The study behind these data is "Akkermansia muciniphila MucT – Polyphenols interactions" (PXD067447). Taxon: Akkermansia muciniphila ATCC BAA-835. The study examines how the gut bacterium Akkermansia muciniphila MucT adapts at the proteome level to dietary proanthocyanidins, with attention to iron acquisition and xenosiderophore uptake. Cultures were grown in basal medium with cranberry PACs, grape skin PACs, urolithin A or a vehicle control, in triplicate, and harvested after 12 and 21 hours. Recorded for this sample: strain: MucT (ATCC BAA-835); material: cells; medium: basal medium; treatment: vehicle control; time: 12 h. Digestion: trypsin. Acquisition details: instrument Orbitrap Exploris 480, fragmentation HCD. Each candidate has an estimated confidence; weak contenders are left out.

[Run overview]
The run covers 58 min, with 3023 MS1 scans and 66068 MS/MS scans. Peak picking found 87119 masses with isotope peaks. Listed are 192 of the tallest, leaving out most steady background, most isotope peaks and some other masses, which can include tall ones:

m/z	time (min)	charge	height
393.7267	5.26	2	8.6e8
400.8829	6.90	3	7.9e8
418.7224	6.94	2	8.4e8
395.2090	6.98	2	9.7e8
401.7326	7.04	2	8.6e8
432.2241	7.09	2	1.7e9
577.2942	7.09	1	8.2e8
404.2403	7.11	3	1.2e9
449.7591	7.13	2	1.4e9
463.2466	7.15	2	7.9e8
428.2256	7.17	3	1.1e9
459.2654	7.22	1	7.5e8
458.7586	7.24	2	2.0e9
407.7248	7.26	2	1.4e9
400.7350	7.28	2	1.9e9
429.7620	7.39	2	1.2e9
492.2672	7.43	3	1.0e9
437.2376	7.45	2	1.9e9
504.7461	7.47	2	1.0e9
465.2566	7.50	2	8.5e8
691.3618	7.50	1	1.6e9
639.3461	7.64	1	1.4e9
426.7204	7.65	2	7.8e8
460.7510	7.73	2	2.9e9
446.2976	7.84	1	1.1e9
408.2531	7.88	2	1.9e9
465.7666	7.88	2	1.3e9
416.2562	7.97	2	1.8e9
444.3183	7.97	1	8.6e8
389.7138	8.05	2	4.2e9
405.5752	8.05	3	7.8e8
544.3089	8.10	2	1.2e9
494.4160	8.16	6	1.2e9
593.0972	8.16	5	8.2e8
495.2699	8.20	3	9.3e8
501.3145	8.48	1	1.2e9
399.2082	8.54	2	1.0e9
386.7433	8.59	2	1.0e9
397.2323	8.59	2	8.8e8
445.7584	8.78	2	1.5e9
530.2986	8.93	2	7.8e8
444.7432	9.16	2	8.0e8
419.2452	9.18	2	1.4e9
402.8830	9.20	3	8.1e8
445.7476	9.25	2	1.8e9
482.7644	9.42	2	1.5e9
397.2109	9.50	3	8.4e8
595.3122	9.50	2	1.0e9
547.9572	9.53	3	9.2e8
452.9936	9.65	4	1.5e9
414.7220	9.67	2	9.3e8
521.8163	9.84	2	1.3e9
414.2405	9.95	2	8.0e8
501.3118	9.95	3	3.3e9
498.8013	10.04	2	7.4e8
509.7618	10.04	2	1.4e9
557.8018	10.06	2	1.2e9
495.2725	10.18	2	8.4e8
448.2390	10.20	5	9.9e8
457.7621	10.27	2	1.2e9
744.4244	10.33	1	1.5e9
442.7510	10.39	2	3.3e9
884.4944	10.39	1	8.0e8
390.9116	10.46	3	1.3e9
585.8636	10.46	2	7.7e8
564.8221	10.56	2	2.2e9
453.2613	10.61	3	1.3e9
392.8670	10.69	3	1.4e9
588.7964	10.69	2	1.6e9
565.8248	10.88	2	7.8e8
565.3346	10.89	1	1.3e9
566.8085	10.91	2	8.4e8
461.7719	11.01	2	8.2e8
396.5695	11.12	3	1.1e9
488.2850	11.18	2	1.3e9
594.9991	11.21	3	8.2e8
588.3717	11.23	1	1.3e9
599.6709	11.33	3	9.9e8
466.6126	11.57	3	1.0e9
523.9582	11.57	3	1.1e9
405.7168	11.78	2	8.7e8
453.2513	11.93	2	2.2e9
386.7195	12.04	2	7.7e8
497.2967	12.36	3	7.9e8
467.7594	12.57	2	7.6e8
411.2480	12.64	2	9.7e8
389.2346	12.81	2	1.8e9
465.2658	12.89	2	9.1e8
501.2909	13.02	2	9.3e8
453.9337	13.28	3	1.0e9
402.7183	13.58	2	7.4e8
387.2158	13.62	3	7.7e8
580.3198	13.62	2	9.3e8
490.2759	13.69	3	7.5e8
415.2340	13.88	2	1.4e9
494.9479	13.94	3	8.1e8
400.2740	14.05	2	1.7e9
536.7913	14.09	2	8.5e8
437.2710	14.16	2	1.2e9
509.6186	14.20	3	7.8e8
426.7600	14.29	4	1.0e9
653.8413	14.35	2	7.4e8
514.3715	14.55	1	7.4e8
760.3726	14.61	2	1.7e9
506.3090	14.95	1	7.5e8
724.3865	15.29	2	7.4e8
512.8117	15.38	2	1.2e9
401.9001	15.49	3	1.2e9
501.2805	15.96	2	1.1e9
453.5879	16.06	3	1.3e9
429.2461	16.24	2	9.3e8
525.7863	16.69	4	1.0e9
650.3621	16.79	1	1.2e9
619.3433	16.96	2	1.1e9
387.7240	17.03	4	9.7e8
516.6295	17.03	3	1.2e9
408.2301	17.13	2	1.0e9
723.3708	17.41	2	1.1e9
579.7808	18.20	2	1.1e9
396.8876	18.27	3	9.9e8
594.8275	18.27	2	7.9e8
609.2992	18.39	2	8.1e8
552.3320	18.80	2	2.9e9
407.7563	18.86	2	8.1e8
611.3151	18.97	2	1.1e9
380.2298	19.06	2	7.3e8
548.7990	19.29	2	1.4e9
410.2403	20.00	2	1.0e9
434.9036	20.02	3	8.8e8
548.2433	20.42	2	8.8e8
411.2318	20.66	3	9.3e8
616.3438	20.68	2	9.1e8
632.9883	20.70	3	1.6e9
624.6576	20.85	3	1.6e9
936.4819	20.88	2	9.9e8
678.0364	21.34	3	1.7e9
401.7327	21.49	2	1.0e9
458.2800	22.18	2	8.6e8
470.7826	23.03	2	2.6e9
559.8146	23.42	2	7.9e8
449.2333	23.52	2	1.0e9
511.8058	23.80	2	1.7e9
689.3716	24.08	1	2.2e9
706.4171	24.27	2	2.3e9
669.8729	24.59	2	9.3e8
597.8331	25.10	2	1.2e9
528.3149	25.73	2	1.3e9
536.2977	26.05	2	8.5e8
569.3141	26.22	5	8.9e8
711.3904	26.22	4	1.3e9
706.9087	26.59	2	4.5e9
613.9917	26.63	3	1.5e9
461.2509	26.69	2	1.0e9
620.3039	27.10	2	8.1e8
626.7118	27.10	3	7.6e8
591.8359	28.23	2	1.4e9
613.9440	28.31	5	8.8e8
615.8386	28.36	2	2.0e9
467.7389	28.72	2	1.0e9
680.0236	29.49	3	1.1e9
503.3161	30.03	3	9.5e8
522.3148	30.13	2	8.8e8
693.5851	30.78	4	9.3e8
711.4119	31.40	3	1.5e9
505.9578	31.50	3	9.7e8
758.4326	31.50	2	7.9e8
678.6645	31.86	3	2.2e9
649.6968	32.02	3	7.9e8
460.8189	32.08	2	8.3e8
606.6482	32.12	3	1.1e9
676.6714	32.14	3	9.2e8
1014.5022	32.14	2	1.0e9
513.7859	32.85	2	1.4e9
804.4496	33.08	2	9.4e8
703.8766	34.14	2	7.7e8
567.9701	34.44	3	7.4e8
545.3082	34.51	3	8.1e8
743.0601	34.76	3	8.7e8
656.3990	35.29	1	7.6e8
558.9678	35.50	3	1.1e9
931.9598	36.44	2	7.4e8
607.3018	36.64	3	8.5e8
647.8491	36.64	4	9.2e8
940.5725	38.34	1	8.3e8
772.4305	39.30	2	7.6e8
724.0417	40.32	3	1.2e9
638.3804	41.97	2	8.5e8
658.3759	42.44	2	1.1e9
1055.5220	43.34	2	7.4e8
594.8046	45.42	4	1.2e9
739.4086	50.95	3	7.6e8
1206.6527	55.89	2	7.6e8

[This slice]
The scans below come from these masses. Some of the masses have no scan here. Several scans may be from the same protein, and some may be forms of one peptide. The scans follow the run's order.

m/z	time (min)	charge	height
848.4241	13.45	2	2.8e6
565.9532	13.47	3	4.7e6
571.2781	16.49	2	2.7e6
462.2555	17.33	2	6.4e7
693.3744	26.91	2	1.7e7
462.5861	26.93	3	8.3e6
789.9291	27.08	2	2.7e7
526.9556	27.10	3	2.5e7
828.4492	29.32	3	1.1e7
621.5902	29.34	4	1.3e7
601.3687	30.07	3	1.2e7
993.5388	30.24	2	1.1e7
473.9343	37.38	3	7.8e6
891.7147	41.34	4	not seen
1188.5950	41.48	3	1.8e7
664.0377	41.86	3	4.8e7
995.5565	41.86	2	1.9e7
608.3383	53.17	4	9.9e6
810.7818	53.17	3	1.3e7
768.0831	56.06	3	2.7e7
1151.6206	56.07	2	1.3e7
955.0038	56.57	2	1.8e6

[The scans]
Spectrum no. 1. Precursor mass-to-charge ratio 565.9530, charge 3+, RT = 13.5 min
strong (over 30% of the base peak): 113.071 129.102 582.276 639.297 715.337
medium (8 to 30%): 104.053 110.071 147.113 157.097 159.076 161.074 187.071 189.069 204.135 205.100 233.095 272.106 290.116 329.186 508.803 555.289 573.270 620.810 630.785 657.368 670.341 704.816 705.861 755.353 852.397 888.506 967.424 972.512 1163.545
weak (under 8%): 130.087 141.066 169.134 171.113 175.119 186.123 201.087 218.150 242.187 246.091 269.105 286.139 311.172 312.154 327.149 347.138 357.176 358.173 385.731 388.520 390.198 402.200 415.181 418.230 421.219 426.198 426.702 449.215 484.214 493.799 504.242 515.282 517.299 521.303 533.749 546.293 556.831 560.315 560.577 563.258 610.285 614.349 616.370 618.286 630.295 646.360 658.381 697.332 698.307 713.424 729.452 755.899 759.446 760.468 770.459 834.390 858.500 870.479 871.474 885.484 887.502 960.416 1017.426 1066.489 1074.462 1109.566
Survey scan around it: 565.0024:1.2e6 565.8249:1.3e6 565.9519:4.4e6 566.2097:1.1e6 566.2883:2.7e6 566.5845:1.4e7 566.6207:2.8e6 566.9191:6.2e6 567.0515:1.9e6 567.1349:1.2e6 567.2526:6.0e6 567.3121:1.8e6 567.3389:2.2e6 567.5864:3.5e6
First choice: GEVAVMHSDIPQKER - almost certain, 99%
Protein: DEAD/DEAH box helicase domain protein (Amuc_2025, B2UP64)
Peak annotations: 104.053 = imm. M, 110.071 = imm. H, 159.076 = a2, 175.119 = y1, 187.071 = b2, 286.139 = b3, 329.186 = y5++, 357.176 = b4, 385.731 = y6++, 555.289 = y9++, 560.315 = y4, 620.810 = y10++, 657.368 = y5, 670.341 = y11++, 705.861 = y12++, 770.459 = y6, 885.484 = y7, 972.512 = y8, 1109.566 = y9
Probable co-eluting peptide: GMTMNPVDHPNGGGEGK (3+), giving 147.113 = y1, 189.069 = b2, 204.135 = y2, 290.116 = b3, 390.198 = y4, 504.242 = y6, 618.286 = y7, 715.337 = y8, 852.397 = y9, 967.424 = y10, 1066.489 = y11, 1163.545 = y12

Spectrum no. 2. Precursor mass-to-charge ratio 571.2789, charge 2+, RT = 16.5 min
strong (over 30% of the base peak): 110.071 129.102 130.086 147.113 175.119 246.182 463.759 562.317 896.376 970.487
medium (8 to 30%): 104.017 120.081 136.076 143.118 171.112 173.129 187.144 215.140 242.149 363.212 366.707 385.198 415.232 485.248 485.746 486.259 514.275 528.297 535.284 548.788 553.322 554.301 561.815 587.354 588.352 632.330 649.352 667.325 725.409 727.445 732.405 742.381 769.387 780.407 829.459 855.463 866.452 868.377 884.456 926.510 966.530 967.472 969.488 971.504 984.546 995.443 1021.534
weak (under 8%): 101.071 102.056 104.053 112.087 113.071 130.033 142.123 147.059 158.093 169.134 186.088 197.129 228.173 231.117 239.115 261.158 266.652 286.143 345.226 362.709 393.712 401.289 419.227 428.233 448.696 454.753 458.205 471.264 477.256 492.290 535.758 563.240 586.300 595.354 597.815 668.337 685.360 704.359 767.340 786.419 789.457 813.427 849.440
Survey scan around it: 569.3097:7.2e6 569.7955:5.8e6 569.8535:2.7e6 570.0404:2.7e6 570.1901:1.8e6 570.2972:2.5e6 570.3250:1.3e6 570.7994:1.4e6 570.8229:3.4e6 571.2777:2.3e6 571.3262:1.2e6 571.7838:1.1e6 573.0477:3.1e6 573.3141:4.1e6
First choice: C[Propionamide]TMRFGEVK - more likely than not, 65%
Protein: DEAD/DEAH box helicase domain protein (Amuc_2025, B2UP64), if the peptide is right
Peak annotations: 102.056 = imm. E, 104.053 = imm. M, 112.087 = imm. R-NH3, 120.081 = imm. F, 129.102 = y1-H2O, 130.086 = y1-NH3, 147.059 = a1, 147.113 = y1, 228.173 = y2-H2O, 246.182 = y2, 448.696 = b7++, 563.240 = b4, 767.340 = b6, 849.440 = y7-NH3, 866.452 = y7, 868.377 = a7, 896.376 = b7, 995.443 = b8

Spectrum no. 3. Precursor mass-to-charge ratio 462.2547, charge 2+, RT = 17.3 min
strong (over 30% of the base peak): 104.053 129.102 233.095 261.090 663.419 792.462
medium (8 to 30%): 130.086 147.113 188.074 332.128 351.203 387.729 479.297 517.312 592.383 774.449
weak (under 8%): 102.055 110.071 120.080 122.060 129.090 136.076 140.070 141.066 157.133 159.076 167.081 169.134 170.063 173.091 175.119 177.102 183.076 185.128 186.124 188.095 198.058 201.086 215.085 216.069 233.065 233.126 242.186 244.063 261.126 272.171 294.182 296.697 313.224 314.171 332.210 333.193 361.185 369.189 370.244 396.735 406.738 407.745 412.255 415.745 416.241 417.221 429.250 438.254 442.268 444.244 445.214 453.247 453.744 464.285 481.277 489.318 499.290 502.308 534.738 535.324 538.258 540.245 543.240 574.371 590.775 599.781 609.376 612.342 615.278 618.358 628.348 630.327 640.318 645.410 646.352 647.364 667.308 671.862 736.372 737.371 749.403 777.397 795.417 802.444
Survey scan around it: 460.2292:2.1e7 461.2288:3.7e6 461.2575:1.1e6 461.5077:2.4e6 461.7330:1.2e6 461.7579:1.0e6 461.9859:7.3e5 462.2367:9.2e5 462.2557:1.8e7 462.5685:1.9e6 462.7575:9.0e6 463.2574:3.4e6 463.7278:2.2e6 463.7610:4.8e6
First choice: MEALKGFK - almost certain, 99%
Protein: DEAD/DEAH box helicase domain protein (Amuc_2025, B2UP64)
Peak annotations: 102.055 = imm. E, 104.053 = imm. M, 120.080 = imm. F, 129.102 = y1-H2O, 130.086 = y1-NH3, 147.113 = y1, 157.133 = AL-CO internal, 173.091 = EA-CO internal, 183.076 = EA-H2O internal, 185.128 = AL internal, 186.124 = KG internal, 201.086 = EA internal, 233.095 = a2, 242.186 = LK internal, 261.090 = b2, 294.182 = y2, 296.697 = y5++, 313.224 = ALK internal, 314.171 = EAL internal, 332.128 = b3, 332.210 = y6++, 333.193 = y3-H2O, 351.203 = y3, 370.244 = ALKG internal, 387.729 = y7-H2O++, 396.735 = y7++, 442.268 = EALK internal, 445.214 = b4, 453.247 = parent-H2O++, 453.744 = parent-NH3++, 479.297 = y4, 592.383 = y5, 630.327 = b6, 663.419 = y6, 749.403 = a7, 774.449 = y7-H2O, 777.397 = b7, 792.462 = y7

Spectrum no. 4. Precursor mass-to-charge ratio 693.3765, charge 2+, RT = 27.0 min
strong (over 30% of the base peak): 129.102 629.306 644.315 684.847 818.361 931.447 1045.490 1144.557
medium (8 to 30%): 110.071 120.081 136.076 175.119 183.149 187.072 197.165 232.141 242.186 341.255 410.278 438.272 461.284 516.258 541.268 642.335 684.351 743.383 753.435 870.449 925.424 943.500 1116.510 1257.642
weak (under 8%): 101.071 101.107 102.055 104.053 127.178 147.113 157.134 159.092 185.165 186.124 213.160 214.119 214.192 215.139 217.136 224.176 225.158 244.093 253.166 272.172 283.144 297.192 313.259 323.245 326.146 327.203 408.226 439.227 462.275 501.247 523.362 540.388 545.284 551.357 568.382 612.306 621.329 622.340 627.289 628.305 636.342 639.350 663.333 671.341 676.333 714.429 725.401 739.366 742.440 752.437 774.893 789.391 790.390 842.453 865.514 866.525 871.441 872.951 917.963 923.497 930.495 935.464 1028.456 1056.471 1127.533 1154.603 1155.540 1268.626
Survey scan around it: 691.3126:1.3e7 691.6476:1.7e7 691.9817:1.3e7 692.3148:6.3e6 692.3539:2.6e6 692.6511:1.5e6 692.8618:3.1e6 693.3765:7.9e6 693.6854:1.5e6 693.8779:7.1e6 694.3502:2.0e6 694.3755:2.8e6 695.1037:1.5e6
First choice: KIVNLC[Propionamide]PWEGR - highly likely, 90%
Protein: DEAD/DEAH box helicase domain protein (Amuc_2025, B2UP64)
Peak annotations: 101.107 = a1, 102.055 = imm. E, 159.092 = imm. W, 175.119 = y1, 185.165 = IV-CO internal, 186.124 = VN-CO internal, 187.072 = EG internal, 213.160 = IV internal, 214.119 = VN internal, 214.192 = a2, 224.176 = b2-H2O, 225.158 = b2-NH3, 232.141 = y2, 242.186 = b2, 313.259 = a3, 323.245 = b3-H2O, 327.203 = IVN internal, 341.255 = b3, 438.272 = b4-NH3, 501.247 = VNLC[Propionamide] internal, 540.388 = a5, 551.357 = b5-NH3, 568.382 = b5, 627.289 = y5-NH3, 644.315 = y5, 725.401 = b6-NH3, 818.361 = y6, 931.447 = y7, 1028.456 = y8-NH3, 1045.490 = y8, 1127.533 = y9-NH3, 1144.557 = y9, 1154.603 = b9, 1257.642 = y10

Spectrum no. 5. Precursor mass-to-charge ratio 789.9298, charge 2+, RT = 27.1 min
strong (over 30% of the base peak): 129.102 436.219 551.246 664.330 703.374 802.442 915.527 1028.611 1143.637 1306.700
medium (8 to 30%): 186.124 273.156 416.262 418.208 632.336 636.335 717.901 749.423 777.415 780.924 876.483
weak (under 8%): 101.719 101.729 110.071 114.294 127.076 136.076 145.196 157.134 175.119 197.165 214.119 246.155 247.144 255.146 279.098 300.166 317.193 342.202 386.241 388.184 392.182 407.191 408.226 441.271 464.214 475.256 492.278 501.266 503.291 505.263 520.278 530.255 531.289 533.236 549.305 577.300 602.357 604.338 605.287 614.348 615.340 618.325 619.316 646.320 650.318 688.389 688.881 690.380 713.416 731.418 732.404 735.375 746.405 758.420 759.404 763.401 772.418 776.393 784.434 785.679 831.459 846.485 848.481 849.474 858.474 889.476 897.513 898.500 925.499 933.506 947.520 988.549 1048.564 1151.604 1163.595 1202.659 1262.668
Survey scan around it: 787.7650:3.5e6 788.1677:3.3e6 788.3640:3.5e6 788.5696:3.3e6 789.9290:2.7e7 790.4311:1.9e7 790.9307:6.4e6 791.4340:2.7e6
First choice: SGKYDILVATDVAAR - almost certain, 99%
Protein: DEAD/DEAH box helicase domain protein (Amuc_2025, B2UP64)
Peak annotations: 136.076 = imm. Y, 175.119 = y1, 186.124 = GK internal, 246.155 = y2, 255.146 = b3-H2O, 273.156 = b3, 279.098 = YD internal, 300.166 = y3-NH3, 317.193 = y3, 342.202 = DIL internal, 392.182 = YDI internal, 407.191 = KYD internal, 408.226 = a4, 416.262 = y4, 418.208 = b4-H2O, 436.219 = b4, 441.271 = DILV internal, 464.214 = GKYD internal, 505.263 = YDIL internal, 520.278 = KYDI internal, 531.289 = y5, 533.236 = b5-H2O, 551.246 = b5, 632.336 = y6, 636.335 = a6, 646.320 = b6-H2O, 664.330 = b6, 703.374 = y7, 717.901 = y13++, 746.405 = y14++, 749.423 = a7, 759.404 = b7-H2O, 777.415 = b7, 780.924 = parent-H2O++, 784.434 = y8-H2O, 802.442 = y8, 858.474 = b8-H2O, 876.483 = b8, 897.513 = y9-H2O, 898.500 = y9-NH3, 915.527 = y9, 947.520 = b9, 1028.611 = y10, 1048.564 = b10, 1143.637 = y11, 1163.595 = b11, 1262.668 = b12, 1306.700 = y12

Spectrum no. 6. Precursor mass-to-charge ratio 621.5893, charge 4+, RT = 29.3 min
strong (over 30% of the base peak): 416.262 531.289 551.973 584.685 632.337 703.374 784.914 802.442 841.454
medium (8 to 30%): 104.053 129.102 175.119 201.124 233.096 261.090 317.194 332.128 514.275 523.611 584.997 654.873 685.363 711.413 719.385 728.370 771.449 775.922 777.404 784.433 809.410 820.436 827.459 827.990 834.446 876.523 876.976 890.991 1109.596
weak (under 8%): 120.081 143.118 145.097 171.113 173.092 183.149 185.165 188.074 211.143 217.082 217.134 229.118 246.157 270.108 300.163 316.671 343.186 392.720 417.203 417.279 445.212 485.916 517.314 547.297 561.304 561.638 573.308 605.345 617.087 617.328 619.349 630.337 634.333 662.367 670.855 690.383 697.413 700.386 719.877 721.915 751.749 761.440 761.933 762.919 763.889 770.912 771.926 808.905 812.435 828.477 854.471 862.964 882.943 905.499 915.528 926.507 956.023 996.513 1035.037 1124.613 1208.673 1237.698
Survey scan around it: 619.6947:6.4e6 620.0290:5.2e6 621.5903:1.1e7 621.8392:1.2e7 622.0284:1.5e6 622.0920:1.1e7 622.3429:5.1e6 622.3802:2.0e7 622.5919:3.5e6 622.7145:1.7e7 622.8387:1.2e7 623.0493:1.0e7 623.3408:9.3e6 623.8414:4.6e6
Against scan 5, this peptide measures about 904.48 Da heavier. Recurring here: that scan's y2, y3, y4, y5, y6, y7, y8 and y9.
First choice: MEALKGFKSGKYDILVATDVAAR - almost certain, 99%
Protein: DEAD/DEAH box helicase domain protein (Amuc_2025, B2UP64)
Peak annotations: 104.053 = imm. M, 120.081 = imm. F, 143.118 = VA-CO internal, 145.097 = AT-CO internal, 171.113 = VA internal, 173.092 = AT internal, 175.119 = y1, 201.124 = DI-CO internal, 217.082 = TD internal, 229.118 = DI internal, 233.096 = a2, 246.157 = y2, 261.090 = b2, 316.671 = y6++, 317.194 = y3, 332.128 = b3, 343.186 = y7-H2O++, 392.720 = y8-H2O++, 416.262 = y4, 445.212 = b4, 485.916 = b13+++, 523.611 = b14+++, 531.289 = y5, 561.304 = b15+++, 561.638 = b15+++ isotope, 573.308 = b5, 617.087 = parent-H2O++++, 617.328 = parent-NH3++++, 632.337 = y6, 670.855 = b12++, 685.363 = y7-H2O, 703.374 = y7, 728.370 = b13++, 777.404 = b7, 784.433 = y8-H2O, 784.914 = b14++, 802.442 = y8, 841.454 = b15++, 890.991 = b16++, 905.499 = b8, 915.528 = y9, 926.507 = b17++, 956.023 = y18++

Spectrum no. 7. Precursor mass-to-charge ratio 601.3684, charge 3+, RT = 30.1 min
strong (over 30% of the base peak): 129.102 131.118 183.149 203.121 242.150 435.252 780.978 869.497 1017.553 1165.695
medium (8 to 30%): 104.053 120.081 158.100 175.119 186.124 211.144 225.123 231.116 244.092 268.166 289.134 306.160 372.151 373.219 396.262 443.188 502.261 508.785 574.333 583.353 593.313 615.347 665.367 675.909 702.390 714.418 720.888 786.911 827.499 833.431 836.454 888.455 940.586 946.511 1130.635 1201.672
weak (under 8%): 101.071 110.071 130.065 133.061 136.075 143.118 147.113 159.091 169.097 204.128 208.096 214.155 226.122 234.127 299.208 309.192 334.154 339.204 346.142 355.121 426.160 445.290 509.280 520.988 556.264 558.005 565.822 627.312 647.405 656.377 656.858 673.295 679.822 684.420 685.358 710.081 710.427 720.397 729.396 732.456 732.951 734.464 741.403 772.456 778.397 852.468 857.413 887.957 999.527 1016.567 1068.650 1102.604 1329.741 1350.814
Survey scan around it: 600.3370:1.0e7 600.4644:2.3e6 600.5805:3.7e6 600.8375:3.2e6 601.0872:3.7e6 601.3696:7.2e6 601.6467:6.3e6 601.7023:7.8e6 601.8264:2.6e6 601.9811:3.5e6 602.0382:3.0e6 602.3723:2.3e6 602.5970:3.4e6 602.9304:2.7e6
First choice: IQPIGKPQILVLEPTR - about even, 50% or LQPIGKPQILVLEPTR - about even, 50%
The sequence fits with Ile and with Leu.
Protein: DEAD/DEAH box helicase domain protein (Amuc_2025, B2UP64)
Peak annotations (best match): 101.071 = imm. Q, 175.119 = y1, 214.155 = a2, 225.123 = b2-NH3, 242.150 = b2, 268.166 = PIG internal, 299.208 = IGK internal, 339.204 = b3, 373.219 = y3, 396.262 = PIGK internal, 502.261 = y4, 520.988 = y14+++, 583.353 = y10++, 615.347 = y5, 647.405 = y11++, 675.909 = y12++, 714.418 = y6, 732.456 = y13++, 732.951 = y13++ isotope, 734.464 = b7, 772.456 = y14-NH3++, 780.978 = y14++, 827.499 = y7, 940.586 = y8, 1068.650 = y9, 1165.695 = y10, 1350.814 = y12

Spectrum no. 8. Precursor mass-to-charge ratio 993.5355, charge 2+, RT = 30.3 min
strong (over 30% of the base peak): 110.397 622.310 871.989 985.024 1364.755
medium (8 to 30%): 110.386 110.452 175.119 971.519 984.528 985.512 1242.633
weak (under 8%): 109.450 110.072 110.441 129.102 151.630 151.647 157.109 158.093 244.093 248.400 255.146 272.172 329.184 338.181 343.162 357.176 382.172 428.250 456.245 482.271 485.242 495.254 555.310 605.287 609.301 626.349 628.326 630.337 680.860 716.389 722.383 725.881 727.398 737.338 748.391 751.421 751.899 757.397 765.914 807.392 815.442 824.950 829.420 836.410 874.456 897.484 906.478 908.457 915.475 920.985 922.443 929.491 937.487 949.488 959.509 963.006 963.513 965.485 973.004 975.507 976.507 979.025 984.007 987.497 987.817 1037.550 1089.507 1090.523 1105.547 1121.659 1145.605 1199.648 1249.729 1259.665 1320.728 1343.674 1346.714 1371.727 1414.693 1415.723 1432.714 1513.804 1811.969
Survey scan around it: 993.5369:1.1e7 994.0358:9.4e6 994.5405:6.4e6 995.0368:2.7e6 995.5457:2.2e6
First choice: GADIVVATPGRLVDHFYR - almost certain, 99%
Protein: DEAD/DEAH box helicase domain protein (Amuc_2025, B2UP64)
Peak annotations: 110.072 = imm. H, 157.109 = y1-H2O, 158.093 = y1-NH3, 175.119 = y1, 244.093 = b3, 329.184 = a4, 338.181 = y2, 357.176 = b4, 428.250 = a5, 456.245 = b5, 555.310 = b6, 605.287 = y4-NH3, 622.310 = y4, 626.349 = b7, 630.337 = y10++, 680.860 = y11++, 716.389 = y12++, 727.398 = b8, 737.338 = y5, 751.421 = b15++, 757.397 = y13-NH3++, 765.914 = y13++, 815.442 = y14++, 824.950 = b16++, 836.410 = y6, 871.989 = y15++, 897.484 = b17-H2O++, 906.478 = b17++, 920.985 = y16-NH3++, 929.491 = y16++, 949.488 = y7, 984.528 = parent-H2O++, 985.024 = parent-NH3++, 1242.633 = y10-NH3, 1249.729 = b13, 1259.665 = y10, 1343.674 = y11-NH3, 1364.755 = b14, 1513.804 = y13-NH3, 1811.969 = b17

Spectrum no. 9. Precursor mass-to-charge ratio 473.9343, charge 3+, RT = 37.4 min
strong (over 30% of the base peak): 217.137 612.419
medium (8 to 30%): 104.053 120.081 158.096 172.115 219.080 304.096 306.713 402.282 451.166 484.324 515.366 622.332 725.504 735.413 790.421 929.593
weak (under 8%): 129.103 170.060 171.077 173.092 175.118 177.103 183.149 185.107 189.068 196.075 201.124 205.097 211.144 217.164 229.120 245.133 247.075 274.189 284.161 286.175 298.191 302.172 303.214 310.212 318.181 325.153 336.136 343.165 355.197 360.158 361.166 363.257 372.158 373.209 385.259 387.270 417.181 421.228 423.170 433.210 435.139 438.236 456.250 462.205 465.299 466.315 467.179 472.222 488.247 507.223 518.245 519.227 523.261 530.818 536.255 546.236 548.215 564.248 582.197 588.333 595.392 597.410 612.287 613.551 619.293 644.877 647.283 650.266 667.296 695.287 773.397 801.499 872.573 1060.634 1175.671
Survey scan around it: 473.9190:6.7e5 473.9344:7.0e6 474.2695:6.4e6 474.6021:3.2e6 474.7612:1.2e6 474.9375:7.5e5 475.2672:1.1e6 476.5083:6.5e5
First choice: MLDMGFLPIVRK - almost certain, 99%
Protein: DEAD/DEAH box helicase domain protein (Amuc_2025, B2UP64)
Peak annotations: 104.053 = imm. M, 120.081 = imm. F, 129.103 = y1-H2O, 177.103 = GF-CO internal, 183.149 = LP-CO internal, 189.068 = MG internal, 201.124 = LD-CO internal, 205.097 = GF internal, 211.144 = LP internal, 217.137 = a2, 219.080 = DM-CO internal, 229.120 = LD internal, 245.133 = b2, 247.075 = DM internal, 303.214 = y2, 304.096 = DMG internal, 306.713 = y5++, 310.212 = PIV internal, 318.181 = GFL internal, 336.136 = MGF internal, 360.158 = b3, 363.257 = y6++, 385.259 = y3-NH3, 402.282 = y3, 417.181 = LDMG internal, 451.166 = DMGF internal, 465.299 = y8++, 466.315 = PIVR internal, 515.366 = y4, 530.818 = y9++, 548.215 = b5, 588.333 = y10++, 595.392 = y5-NH3, 612.419 = y5, 644.877 = y11++, 667.296 = a6, 695.287 = b6, 725.504 = y6, 872.573 = y7, 929.593 = y8, 1060.634 = y9, 1175.671 = y10

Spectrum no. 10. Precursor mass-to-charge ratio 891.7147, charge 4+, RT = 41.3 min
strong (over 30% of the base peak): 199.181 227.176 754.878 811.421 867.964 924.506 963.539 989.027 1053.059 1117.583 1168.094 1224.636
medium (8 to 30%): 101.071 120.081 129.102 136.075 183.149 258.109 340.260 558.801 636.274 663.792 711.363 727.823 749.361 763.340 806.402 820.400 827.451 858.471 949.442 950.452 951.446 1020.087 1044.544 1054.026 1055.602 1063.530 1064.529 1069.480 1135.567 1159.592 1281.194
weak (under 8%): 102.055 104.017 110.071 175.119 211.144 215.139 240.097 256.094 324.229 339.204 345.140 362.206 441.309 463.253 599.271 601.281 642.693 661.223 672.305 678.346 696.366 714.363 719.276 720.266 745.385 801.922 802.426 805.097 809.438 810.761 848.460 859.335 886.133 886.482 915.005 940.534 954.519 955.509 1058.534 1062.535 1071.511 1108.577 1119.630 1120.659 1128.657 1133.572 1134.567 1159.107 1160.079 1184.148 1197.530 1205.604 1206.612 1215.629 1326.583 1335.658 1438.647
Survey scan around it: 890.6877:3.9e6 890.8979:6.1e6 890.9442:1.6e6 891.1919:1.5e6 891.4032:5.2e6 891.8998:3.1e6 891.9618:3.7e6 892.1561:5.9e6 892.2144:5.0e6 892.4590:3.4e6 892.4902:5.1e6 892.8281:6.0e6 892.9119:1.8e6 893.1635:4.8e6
First choice: C[Propionamide]GYEHPTPIQEQAIPIILEGRDLIGASQTGTGK - less likely, 25% or C[Propionamide]GYEHPTPIQEQAIPLILEGRDLIGASQTGTGK - less likely, 10%
The sequence fits with Ile and with Leu.
Protein: DEAD/DEAH box helicase domain protein (Amuc_2025, B2UP64), if the peptide is right
Peak annotations (best match): 101.071 = imm. Q, 102.055 = imm. E, 110.071 = imm. H, 129.102 = y1-H2O, 136.075 = imm. Y, 324.229 = IPI internal, 339.204 = PIQ internal, 340.260 = IIL internal, 362.206 = y4, 463.253 = y5, 599.271 = b10++, 642.693 = y19+++, 663.792 = b11++, 678.346 = y7, 727.823 = b12++, 745.385 = y15++, 763.340 = b13++, 801.922 = y16++, 802.426 = y16++ isotope, 806.402 = y9, 858.471 = y17++, 859.335 = b7, 915.005 = y18++, 954.519 = y19-H2O++, 963.539 = y19++, 1020.087 = y20++, 1055.602 = y21++, 1069.480 = b9, 1119.630 = y22++, 1184.148 = y23++, 1197.530 = b10, 1326.583 = b11

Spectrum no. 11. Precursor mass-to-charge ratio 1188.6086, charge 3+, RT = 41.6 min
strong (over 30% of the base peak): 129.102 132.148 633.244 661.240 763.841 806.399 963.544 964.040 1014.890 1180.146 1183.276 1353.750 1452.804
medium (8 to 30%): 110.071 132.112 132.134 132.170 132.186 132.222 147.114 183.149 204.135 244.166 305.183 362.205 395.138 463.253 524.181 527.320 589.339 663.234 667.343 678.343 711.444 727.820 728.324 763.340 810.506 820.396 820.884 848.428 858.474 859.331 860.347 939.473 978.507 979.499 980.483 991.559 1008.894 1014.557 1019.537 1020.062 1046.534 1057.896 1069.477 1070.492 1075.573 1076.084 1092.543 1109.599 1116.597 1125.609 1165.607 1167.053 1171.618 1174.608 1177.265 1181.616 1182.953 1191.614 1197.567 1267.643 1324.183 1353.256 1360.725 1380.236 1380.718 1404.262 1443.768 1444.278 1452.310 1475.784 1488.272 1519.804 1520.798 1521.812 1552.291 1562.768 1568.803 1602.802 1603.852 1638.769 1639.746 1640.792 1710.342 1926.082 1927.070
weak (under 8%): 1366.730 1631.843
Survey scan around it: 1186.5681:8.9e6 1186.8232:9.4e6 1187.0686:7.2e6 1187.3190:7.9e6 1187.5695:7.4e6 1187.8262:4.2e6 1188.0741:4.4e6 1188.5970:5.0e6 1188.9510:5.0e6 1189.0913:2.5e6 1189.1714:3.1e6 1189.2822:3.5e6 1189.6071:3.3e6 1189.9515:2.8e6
First choice: C[Propionamide]GYEHPTPIQEQAIPIILEGRDLIGASQTGTGK - about even, 50% or C[Propionamide]GYEHPTPIQEQAIPLILEGRDLIGASQTGTGK - less likely, 25%
The sequence fits with Ile and with Leu.
Protein: DEAD/DEAH box helicase domain protein (Amuc_2025, B2UP64), if the peptide is right
Peak annotations (best match): 110.071 = imm. H, 129.102 = y1-H2O, 147.114 = y1, 204.135 = y2, 305.183 = y3, 362.205 = y4, 395.138 = b3, 463.253 = y5, 524.181 = b4, 633.244 = a5, 661.240 = b5, 667.343 = PIQEQA internal, 678.343 = y7, 727.820 = b12++, 728.324 = b12++ isotope, 763.340 = b13++, 763.841 = b13++ isotope, 806.399 = y9, 858.474 = y17++, 859.331 = b7, 963.544 = y19++, 964.040 = y19++ isotope, 1014.557 = y11-H2O, 1020.062 = y20++, 1069.477 = b9, 1182.953 = parent-NH3+++, 1353.256 = y26++, 1360.725 = y14, 1443.768 = b26++, 1444.278 = b26++ isotope, 1452.310 = y28++, 1520.798 = y29++, 1638.769 = b14, 1926.082 = y19, 1927.070 = y19 isotope

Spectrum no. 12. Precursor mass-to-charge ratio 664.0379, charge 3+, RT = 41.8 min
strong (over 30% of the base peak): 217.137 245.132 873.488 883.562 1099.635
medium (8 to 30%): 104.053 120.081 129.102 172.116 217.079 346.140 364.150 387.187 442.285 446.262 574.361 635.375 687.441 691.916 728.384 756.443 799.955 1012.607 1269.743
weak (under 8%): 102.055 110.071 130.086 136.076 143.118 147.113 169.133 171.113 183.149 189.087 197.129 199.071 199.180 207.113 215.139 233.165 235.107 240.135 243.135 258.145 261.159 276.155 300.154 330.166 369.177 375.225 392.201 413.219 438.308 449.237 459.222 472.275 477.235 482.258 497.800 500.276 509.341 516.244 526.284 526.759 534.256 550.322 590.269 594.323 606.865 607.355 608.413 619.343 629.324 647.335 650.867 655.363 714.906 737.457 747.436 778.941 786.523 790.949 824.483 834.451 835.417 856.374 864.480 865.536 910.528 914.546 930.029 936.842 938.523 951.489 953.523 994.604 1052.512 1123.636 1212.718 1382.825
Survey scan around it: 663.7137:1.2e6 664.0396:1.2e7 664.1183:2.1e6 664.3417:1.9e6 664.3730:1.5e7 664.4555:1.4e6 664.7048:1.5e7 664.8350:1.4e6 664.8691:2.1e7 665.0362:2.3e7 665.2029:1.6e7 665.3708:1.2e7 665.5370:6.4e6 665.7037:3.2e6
First choice: MLFSELGLSEPVLKAVEK - almost certain, 99%
Protein: DEAD/DEAH box helicase domain protein (Amuc_2025, B2UP64)
Peak annotations: 102.055 = imm. E, 104.053 = imm. M, 120.081 = imm. F, 129.102 = y1-H2O, 130.086 = y1-NH3, 143.118 = LG-CO internal, 147.113 = y1, 169.133 = PV-CO internal, 171.113 = LG internal, 197.129 = PV internal, 207.113 = FS-CO internal, 215.139 = EL-CO internal, 217.137 = a2, 233.165 = LF-CO internal, 235.107 = FS internal, 243.135 = EL internal, 245.132 = b2, 258.145 = y2-H2O, 261.159 = LF internal, 276.155 = y2, 300.154 = ELG internal, 330.166 = SEL internal, 346.140 = FSE-H2O internal, 364.150 = FSE internal, 375.225 = y3, 387.187 = SELG internal, 392.201 = b3, 438.308 = PVLK internal, 442.285 = y8++, 446.262 = y4, 477.235 = LFSE internal, 497.800 = y9-H2O++, 550.322 = y10++, 574.361 = y5, 590.269 = b5-H2O, 606.865 = y11++, 608.413 = PVLKAV internal, 635.375 = y12++, 687.441 = y6, 691.916 = y13++, 747.436 = y14-H2O++, 756.443 = y14++, 790.949 = y15-H2O++, 799.955 = y15++, 864.480 = y16-H2O++, 873.488 = y16++, 883.562 = y8, 930.029 = y17++, 994.604 = y9-H2O, 1012.607 = y9, 1099.635 = y10, 1212.718 = y11, 1269.743 = y12, 1382.825 = y13

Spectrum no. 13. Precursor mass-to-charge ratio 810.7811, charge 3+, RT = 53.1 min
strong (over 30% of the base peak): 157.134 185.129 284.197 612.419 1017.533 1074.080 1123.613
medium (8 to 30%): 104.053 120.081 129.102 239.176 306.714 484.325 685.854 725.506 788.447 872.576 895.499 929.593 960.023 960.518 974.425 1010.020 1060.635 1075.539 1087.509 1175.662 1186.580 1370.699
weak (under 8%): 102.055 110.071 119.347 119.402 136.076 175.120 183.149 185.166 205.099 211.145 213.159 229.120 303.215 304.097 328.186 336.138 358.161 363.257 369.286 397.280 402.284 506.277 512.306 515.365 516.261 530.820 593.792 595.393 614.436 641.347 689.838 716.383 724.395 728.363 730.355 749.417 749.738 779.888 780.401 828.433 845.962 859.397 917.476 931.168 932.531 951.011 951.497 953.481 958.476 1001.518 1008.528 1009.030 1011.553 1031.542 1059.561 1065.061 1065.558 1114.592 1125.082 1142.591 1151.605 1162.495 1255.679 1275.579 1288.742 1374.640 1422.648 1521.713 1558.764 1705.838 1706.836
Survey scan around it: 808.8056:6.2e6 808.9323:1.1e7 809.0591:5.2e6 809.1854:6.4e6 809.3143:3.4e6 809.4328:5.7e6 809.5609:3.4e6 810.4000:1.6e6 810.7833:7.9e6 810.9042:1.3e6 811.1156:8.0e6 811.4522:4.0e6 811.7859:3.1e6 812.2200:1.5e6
Compared with scan 9, the neutral mass is about 1010.54 Da heavier. Shared peaks include scan 9's y5++, y6, y6++, y7, y8, y9, y9++ and y10. Shifted by that mass: scan 9's b2 to 1255.679 (b11 here), b3 to 1370.699 (b12 here), b5 to 1558.764 (b14 here), b6 to 1705.838 (b15 here).
First choice: ALVLDEVDRMLDMGFLPIVRK - almost certain, 99%
Protein: DEAD/DEAH box helicase domain protein (Amuc_2025, B2UP64)
Peak annotations: 102.055 = imm. E, 104.053 = imm. M, 120.081 = imm. F, 129.102 = y1-H2O, 157.134 = a2, 183.149 = LP-CO internal, 185.129 = b2, 185.166 = LV-CO internal, 205.099 = GF internal, 211.145 = LP internal, 213.159 = LV internal, 229.120 = LD internal, 284.197 = b3, 303.215 = y2, 304.097 = DMG internal, 306.714 = y5++, 328.186 = VLD internal, 336.138 = MGF internal, 358.161 = LDE internal, 363.257 = y6++, 369.286 = a4, 397.280 = b4, 402.284 = y3, 506.277 = b9++, 512.306 = b5, 515.365 = y4, 516.261 = DRML internal, 530.820 = y9++, 595.393 = y5-NH3, 612.419 = y5, 641.347 = b6, 685.854 = b12++, 716.383 = y18+++, 725.506 = y6, 779.888 = b14++, 788.447 = y13++, 845.962 = y14++, 872.576 = y7, 895.499 = y15++, 929.593 = y8, 951.011 = y16-H2O++, 951.497 = y16-NH3++, 958.476 = b17++, 960.023 = y16++, 960.518 = y16++ isotope, 1008.528 = y17-H2O++, 1009.030 = y17-NH3++, 1011.553 = b9, 1017.533 = y17++, 1060.635 = y9, 1065.061 = y18-H2O++, 1065.558 = y18-NH3++, 1074.080 = y18++, 1114.592 = y19-H2O++, 1123.613 = y19++, 1142.591 = b10, 1175.662 = y10, 1255.679 = b11, 1288.742 = y11, 1370.699 = b12, 1558.764 = b14, 1705.838 = b15, 1706.836 = b15 isotope

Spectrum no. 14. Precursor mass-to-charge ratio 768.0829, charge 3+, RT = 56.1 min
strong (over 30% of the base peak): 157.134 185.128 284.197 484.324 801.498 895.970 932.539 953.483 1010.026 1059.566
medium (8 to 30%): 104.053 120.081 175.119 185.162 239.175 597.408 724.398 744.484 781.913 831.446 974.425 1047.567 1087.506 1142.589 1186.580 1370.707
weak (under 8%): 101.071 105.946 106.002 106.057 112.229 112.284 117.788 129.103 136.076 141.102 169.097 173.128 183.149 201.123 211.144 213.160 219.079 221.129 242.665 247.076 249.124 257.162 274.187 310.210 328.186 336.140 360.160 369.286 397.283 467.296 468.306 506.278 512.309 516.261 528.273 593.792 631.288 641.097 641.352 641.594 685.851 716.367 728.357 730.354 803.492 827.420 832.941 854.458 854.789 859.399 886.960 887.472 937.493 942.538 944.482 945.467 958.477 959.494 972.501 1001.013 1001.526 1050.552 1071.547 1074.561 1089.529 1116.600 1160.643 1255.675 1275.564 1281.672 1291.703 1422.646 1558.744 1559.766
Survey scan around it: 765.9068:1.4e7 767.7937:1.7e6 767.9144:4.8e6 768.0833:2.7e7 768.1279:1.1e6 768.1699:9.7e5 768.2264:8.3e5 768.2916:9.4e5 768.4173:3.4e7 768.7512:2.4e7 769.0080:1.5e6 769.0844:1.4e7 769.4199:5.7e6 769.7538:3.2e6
Compared with scan 13, this peptide measures about 128.09 Da lighter. The peaks in common include scan 13's b6, b9++, b10, b11, b12, b12++, b14 and b17++. Moved by the same mass, divided by the ion's charge: scan 13's y2 to 175.119 (y1 here), y3 to 274.187 (y2 here), y5 to 484.324 (y4 here), y5++ to 242.665 (y4++ here), y6 to 597.408 (y5 here).
First choice: ALVLDEVDRMLDMGFLPIVR - almost certain, 99%
Protein: DEAD/DEAH box helicase domain protein (Amuc_2025, B2UP64)
Peak annotations: 104.053 = imm. M, 120.081 = imm. F, 157.134 = a2, 175.119 = y1, 183.149 = LP-CO internal, 185.128 = b2, 211.144 = LP internal, 213.160 = LV internal, 219.079 = DM-CO internal, 242.665 = y4++, 247.076 = DM internal, 257.162 = y2-NH3, 274.187 = y2, 284.197 = b3, 328.186 = VLD internal, 336.140 = MGF internal, 360.160 = MLD internal, 369.286 = a4, 397.283 = b4, 467.296 = y4-NH3, 484.324 = y4, 506.278 = b9++, 512.309 = b5, 516.261 = DRML internal, 597.408 = y5, 641.352 = b6, 685.851 = b12++, 724.398 = y12++, 744.484 = y6, 781.913 = y13++, 801.498 = y7, 831.446 = y14++, 886.960 = y15-H2O++, 895.970 = y15++, 932.539 = y8, 944.482 = y16-H2O++, 953.483 = y16++, 958.477 = b17++, 1001.013 = y17-H2O++, 1010.026 = y17++, 1047.567 = y9, 1050.552 = y18-H2O++, 1059.566 = y18++, 1142.589 = b10, 1160.643 = y10, 1255.675 = b11, 1291.703 = y11, 1370.707 = b12, 1558.744 = b14

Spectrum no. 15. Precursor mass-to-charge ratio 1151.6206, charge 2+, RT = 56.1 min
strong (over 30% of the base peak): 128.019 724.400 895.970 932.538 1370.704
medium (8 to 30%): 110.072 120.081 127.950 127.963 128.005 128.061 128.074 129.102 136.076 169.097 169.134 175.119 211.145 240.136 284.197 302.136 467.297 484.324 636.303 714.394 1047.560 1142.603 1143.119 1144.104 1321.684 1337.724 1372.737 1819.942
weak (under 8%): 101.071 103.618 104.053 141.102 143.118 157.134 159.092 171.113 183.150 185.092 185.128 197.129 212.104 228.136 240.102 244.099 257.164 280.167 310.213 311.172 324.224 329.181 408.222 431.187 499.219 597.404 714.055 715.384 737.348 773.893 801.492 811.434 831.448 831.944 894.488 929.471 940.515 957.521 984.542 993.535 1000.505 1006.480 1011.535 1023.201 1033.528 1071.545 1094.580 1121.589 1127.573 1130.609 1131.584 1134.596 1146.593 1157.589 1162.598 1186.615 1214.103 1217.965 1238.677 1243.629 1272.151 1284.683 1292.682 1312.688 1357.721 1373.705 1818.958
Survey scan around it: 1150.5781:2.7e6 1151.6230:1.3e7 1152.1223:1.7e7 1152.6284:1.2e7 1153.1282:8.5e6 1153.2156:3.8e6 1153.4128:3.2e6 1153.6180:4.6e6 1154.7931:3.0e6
Same neutral mass as scan 14, at another charge and at about the same time. Recurring here: that scan's y4, y5, y7, y8, y9, y12++, y14++ and y15++.
First choice: ALVLDEVDRMLDMGFLPIVR - almost certain, 99%
Protein: DEAD/DEAH box helicase domain protein (Amuc_2025, B2UP64)
Peak annotations: 104.053 = imm. M, 120.081 = imm. F, 157.134 = a2, 175.119 = y1, 183.150 = LP-CO internal, 185.128 = b2, 211.145 = LP internal, 257.164 = y2-NH3, 284.197 = b3, 310.213 = PIV internal, 467.297 = y4-NH3, 484.324 = y4, 597.404 = y5, 724.400 = y12++, 801.492 = y7, 831.448 = y14++, 831.944 = y14++ isotope, 895.970 = y15++, 932.538 = y8, 993.535 = b9-H2O, 1047.560 = y9, 1370.704 = b12

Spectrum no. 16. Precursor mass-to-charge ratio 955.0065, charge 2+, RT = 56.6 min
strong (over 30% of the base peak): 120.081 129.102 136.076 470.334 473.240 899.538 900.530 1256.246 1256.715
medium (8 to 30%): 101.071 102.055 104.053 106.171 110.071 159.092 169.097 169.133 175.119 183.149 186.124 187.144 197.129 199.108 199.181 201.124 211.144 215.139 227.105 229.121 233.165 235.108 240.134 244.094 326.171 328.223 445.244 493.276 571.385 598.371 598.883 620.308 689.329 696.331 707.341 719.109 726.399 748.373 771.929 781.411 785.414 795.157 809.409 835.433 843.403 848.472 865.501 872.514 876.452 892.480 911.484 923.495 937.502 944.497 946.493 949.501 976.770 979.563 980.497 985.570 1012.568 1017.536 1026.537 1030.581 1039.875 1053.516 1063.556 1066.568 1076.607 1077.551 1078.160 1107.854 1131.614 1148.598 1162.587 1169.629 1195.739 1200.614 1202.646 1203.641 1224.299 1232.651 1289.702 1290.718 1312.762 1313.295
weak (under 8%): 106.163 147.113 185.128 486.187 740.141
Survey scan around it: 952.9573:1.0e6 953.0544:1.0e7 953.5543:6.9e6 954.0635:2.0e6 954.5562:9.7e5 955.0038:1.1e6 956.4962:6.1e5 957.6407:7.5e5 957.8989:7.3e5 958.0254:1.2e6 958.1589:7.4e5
First choice: [Gln->pyro-Glu]-QTLFFSATMPPVIAGFAK - almost certain, 99%
Protein: DEAD/DEAH box helicase domain protein (Amuc_2025, B2UP64)
Peak annotations: 101.071 = imm. Q, 104.053 = imm. M, 120.081 = imm. F, 129.102 = y1-H2O, 147.113 = y1, 201.124 = y2-NH3, 326.171 = b3, 445.244 = a4, 473.240 = b4, 493.276 = y5, 620.308 = b5, 689.329 = b6-H2O, 707.341 = b6, 899.538 = y9, 946.493 = parent-NH3++, 1030.581 = y10, 1131.614 = y11, 1202.646 = y12, 1203.641 = y12 isotope, 1289.702 = y13

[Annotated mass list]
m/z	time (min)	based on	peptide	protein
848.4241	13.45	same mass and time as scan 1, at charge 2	GEVAVMHSDIPQKER	DEAD/DEAH box helicase domain protein (B2UP64)
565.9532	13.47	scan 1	GEVAVMHSDIPQKER	DEAD/DEAH box helicase domain protein (B2UP64)
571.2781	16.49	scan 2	C[Propionamide]TMRFGEVK (uncertain)	DEAD/DEAH box helicase domain protein (B2UP64), if the peptide is right
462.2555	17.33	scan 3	MEALKGFK	DEAD/DEAH box helicase domain protein (B2UP64)
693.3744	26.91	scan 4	KIVNLC[Propionamide]PWEGR	DEAD/DEAH box helicase domain protein (B2UP64)
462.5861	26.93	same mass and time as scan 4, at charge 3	KIVNLC[Propionamide]PWEGR	DEAD/DEAH box helicase domain protein (B2UP64)
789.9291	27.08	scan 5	SGKYDILVATDVAAR	DEAD/DEAH box helicase domain protein (B2UP64)
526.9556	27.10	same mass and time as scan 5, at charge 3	SGKYDILVATDVAAR	DEAD/DEAH box helicase domain protein (B2UP64)
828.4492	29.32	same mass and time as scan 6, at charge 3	MEALKGFKSGKYDILVATDVAAR	DEAD/DEAH box helicase domain protein (B2UP64)
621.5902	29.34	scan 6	MEALKGFKSGKYDILVATDVAAR	DEAD/DEAH box helicase domain protein (B2UP64)
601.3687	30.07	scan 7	IQPIGKPQILVLEPTR (I or L uncertain)	DEAD/DEAH box helicase domain protein (B2UP64)
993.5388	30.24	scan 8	GADIVVATPGRLVDHFYR	DEAD/DEAH box helicase domain protein (B2UP64)
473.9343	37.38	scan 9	MLDMGFLPIVRK	DEAD/DEAH box helicase domain protein (B2UP64)
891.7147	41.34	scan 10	C[Propionamide]GYEHPTPIQEQAIPIILEGRDLIGASQTGTGK (only a guess)	DEAD/DEAH box helicase domain protein (B2UP64), if the peptide is right
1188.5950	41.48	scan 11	C[Propionamide]GYEHPTPIQEQAIPIILEGRDLIGASQTGTGK (only a guess)	DEAD/DEAH box helicase domain protein (B2UP64), if the peptide is right
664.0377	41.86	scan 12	MLFSELGLSEPVLKAVEK	DEAD/DEAH box helicase domain protein (B2UP64)
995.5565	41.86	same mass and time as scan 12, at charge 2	MLFSELGLSEPVLKAVEK	DEAD/DEAH box helicase domain protein (B2UP64)
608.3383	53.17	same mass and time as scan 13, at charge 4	ALVLDEVDRMLDMGFLPIVRK	DEAD/DEAH box helicase domain protein (B2UP64)
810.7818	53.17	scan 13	ALVLDEVDRMLDMGFLPIVRK	DEAD/DEAH box helicase domain protein (B2UP64)
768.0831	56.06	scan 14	ALVLDEVDRMLDMGFLPIVR	DEAD/DEAH box helicase domain protein (B2UP64)
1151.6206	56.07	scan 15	ALVLDEVDRMLDMGFLPIVR	DEAD/DEAH box helicase domain protein (B2UP64)
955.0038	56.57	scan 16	[Gln->pyro-Glu]-QTLFFSATMPPVIAGFAK	DEAD/DEAH box helicase domain protein (B2UP64)

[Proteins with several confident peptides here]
- Scans 1, 3, 4, 5, 6, 7, 8, 9, 12, 13, 14, 15 and 16: 12 peptides of DEAD/DEAH box helicase domain protein (Amuc_2025, B2UP64). These scans cover residues 1-18, 63-78, 118-135, 145-193 and 265-302 of its 400 residues. Scans 2, 10 and 11 may belong here too.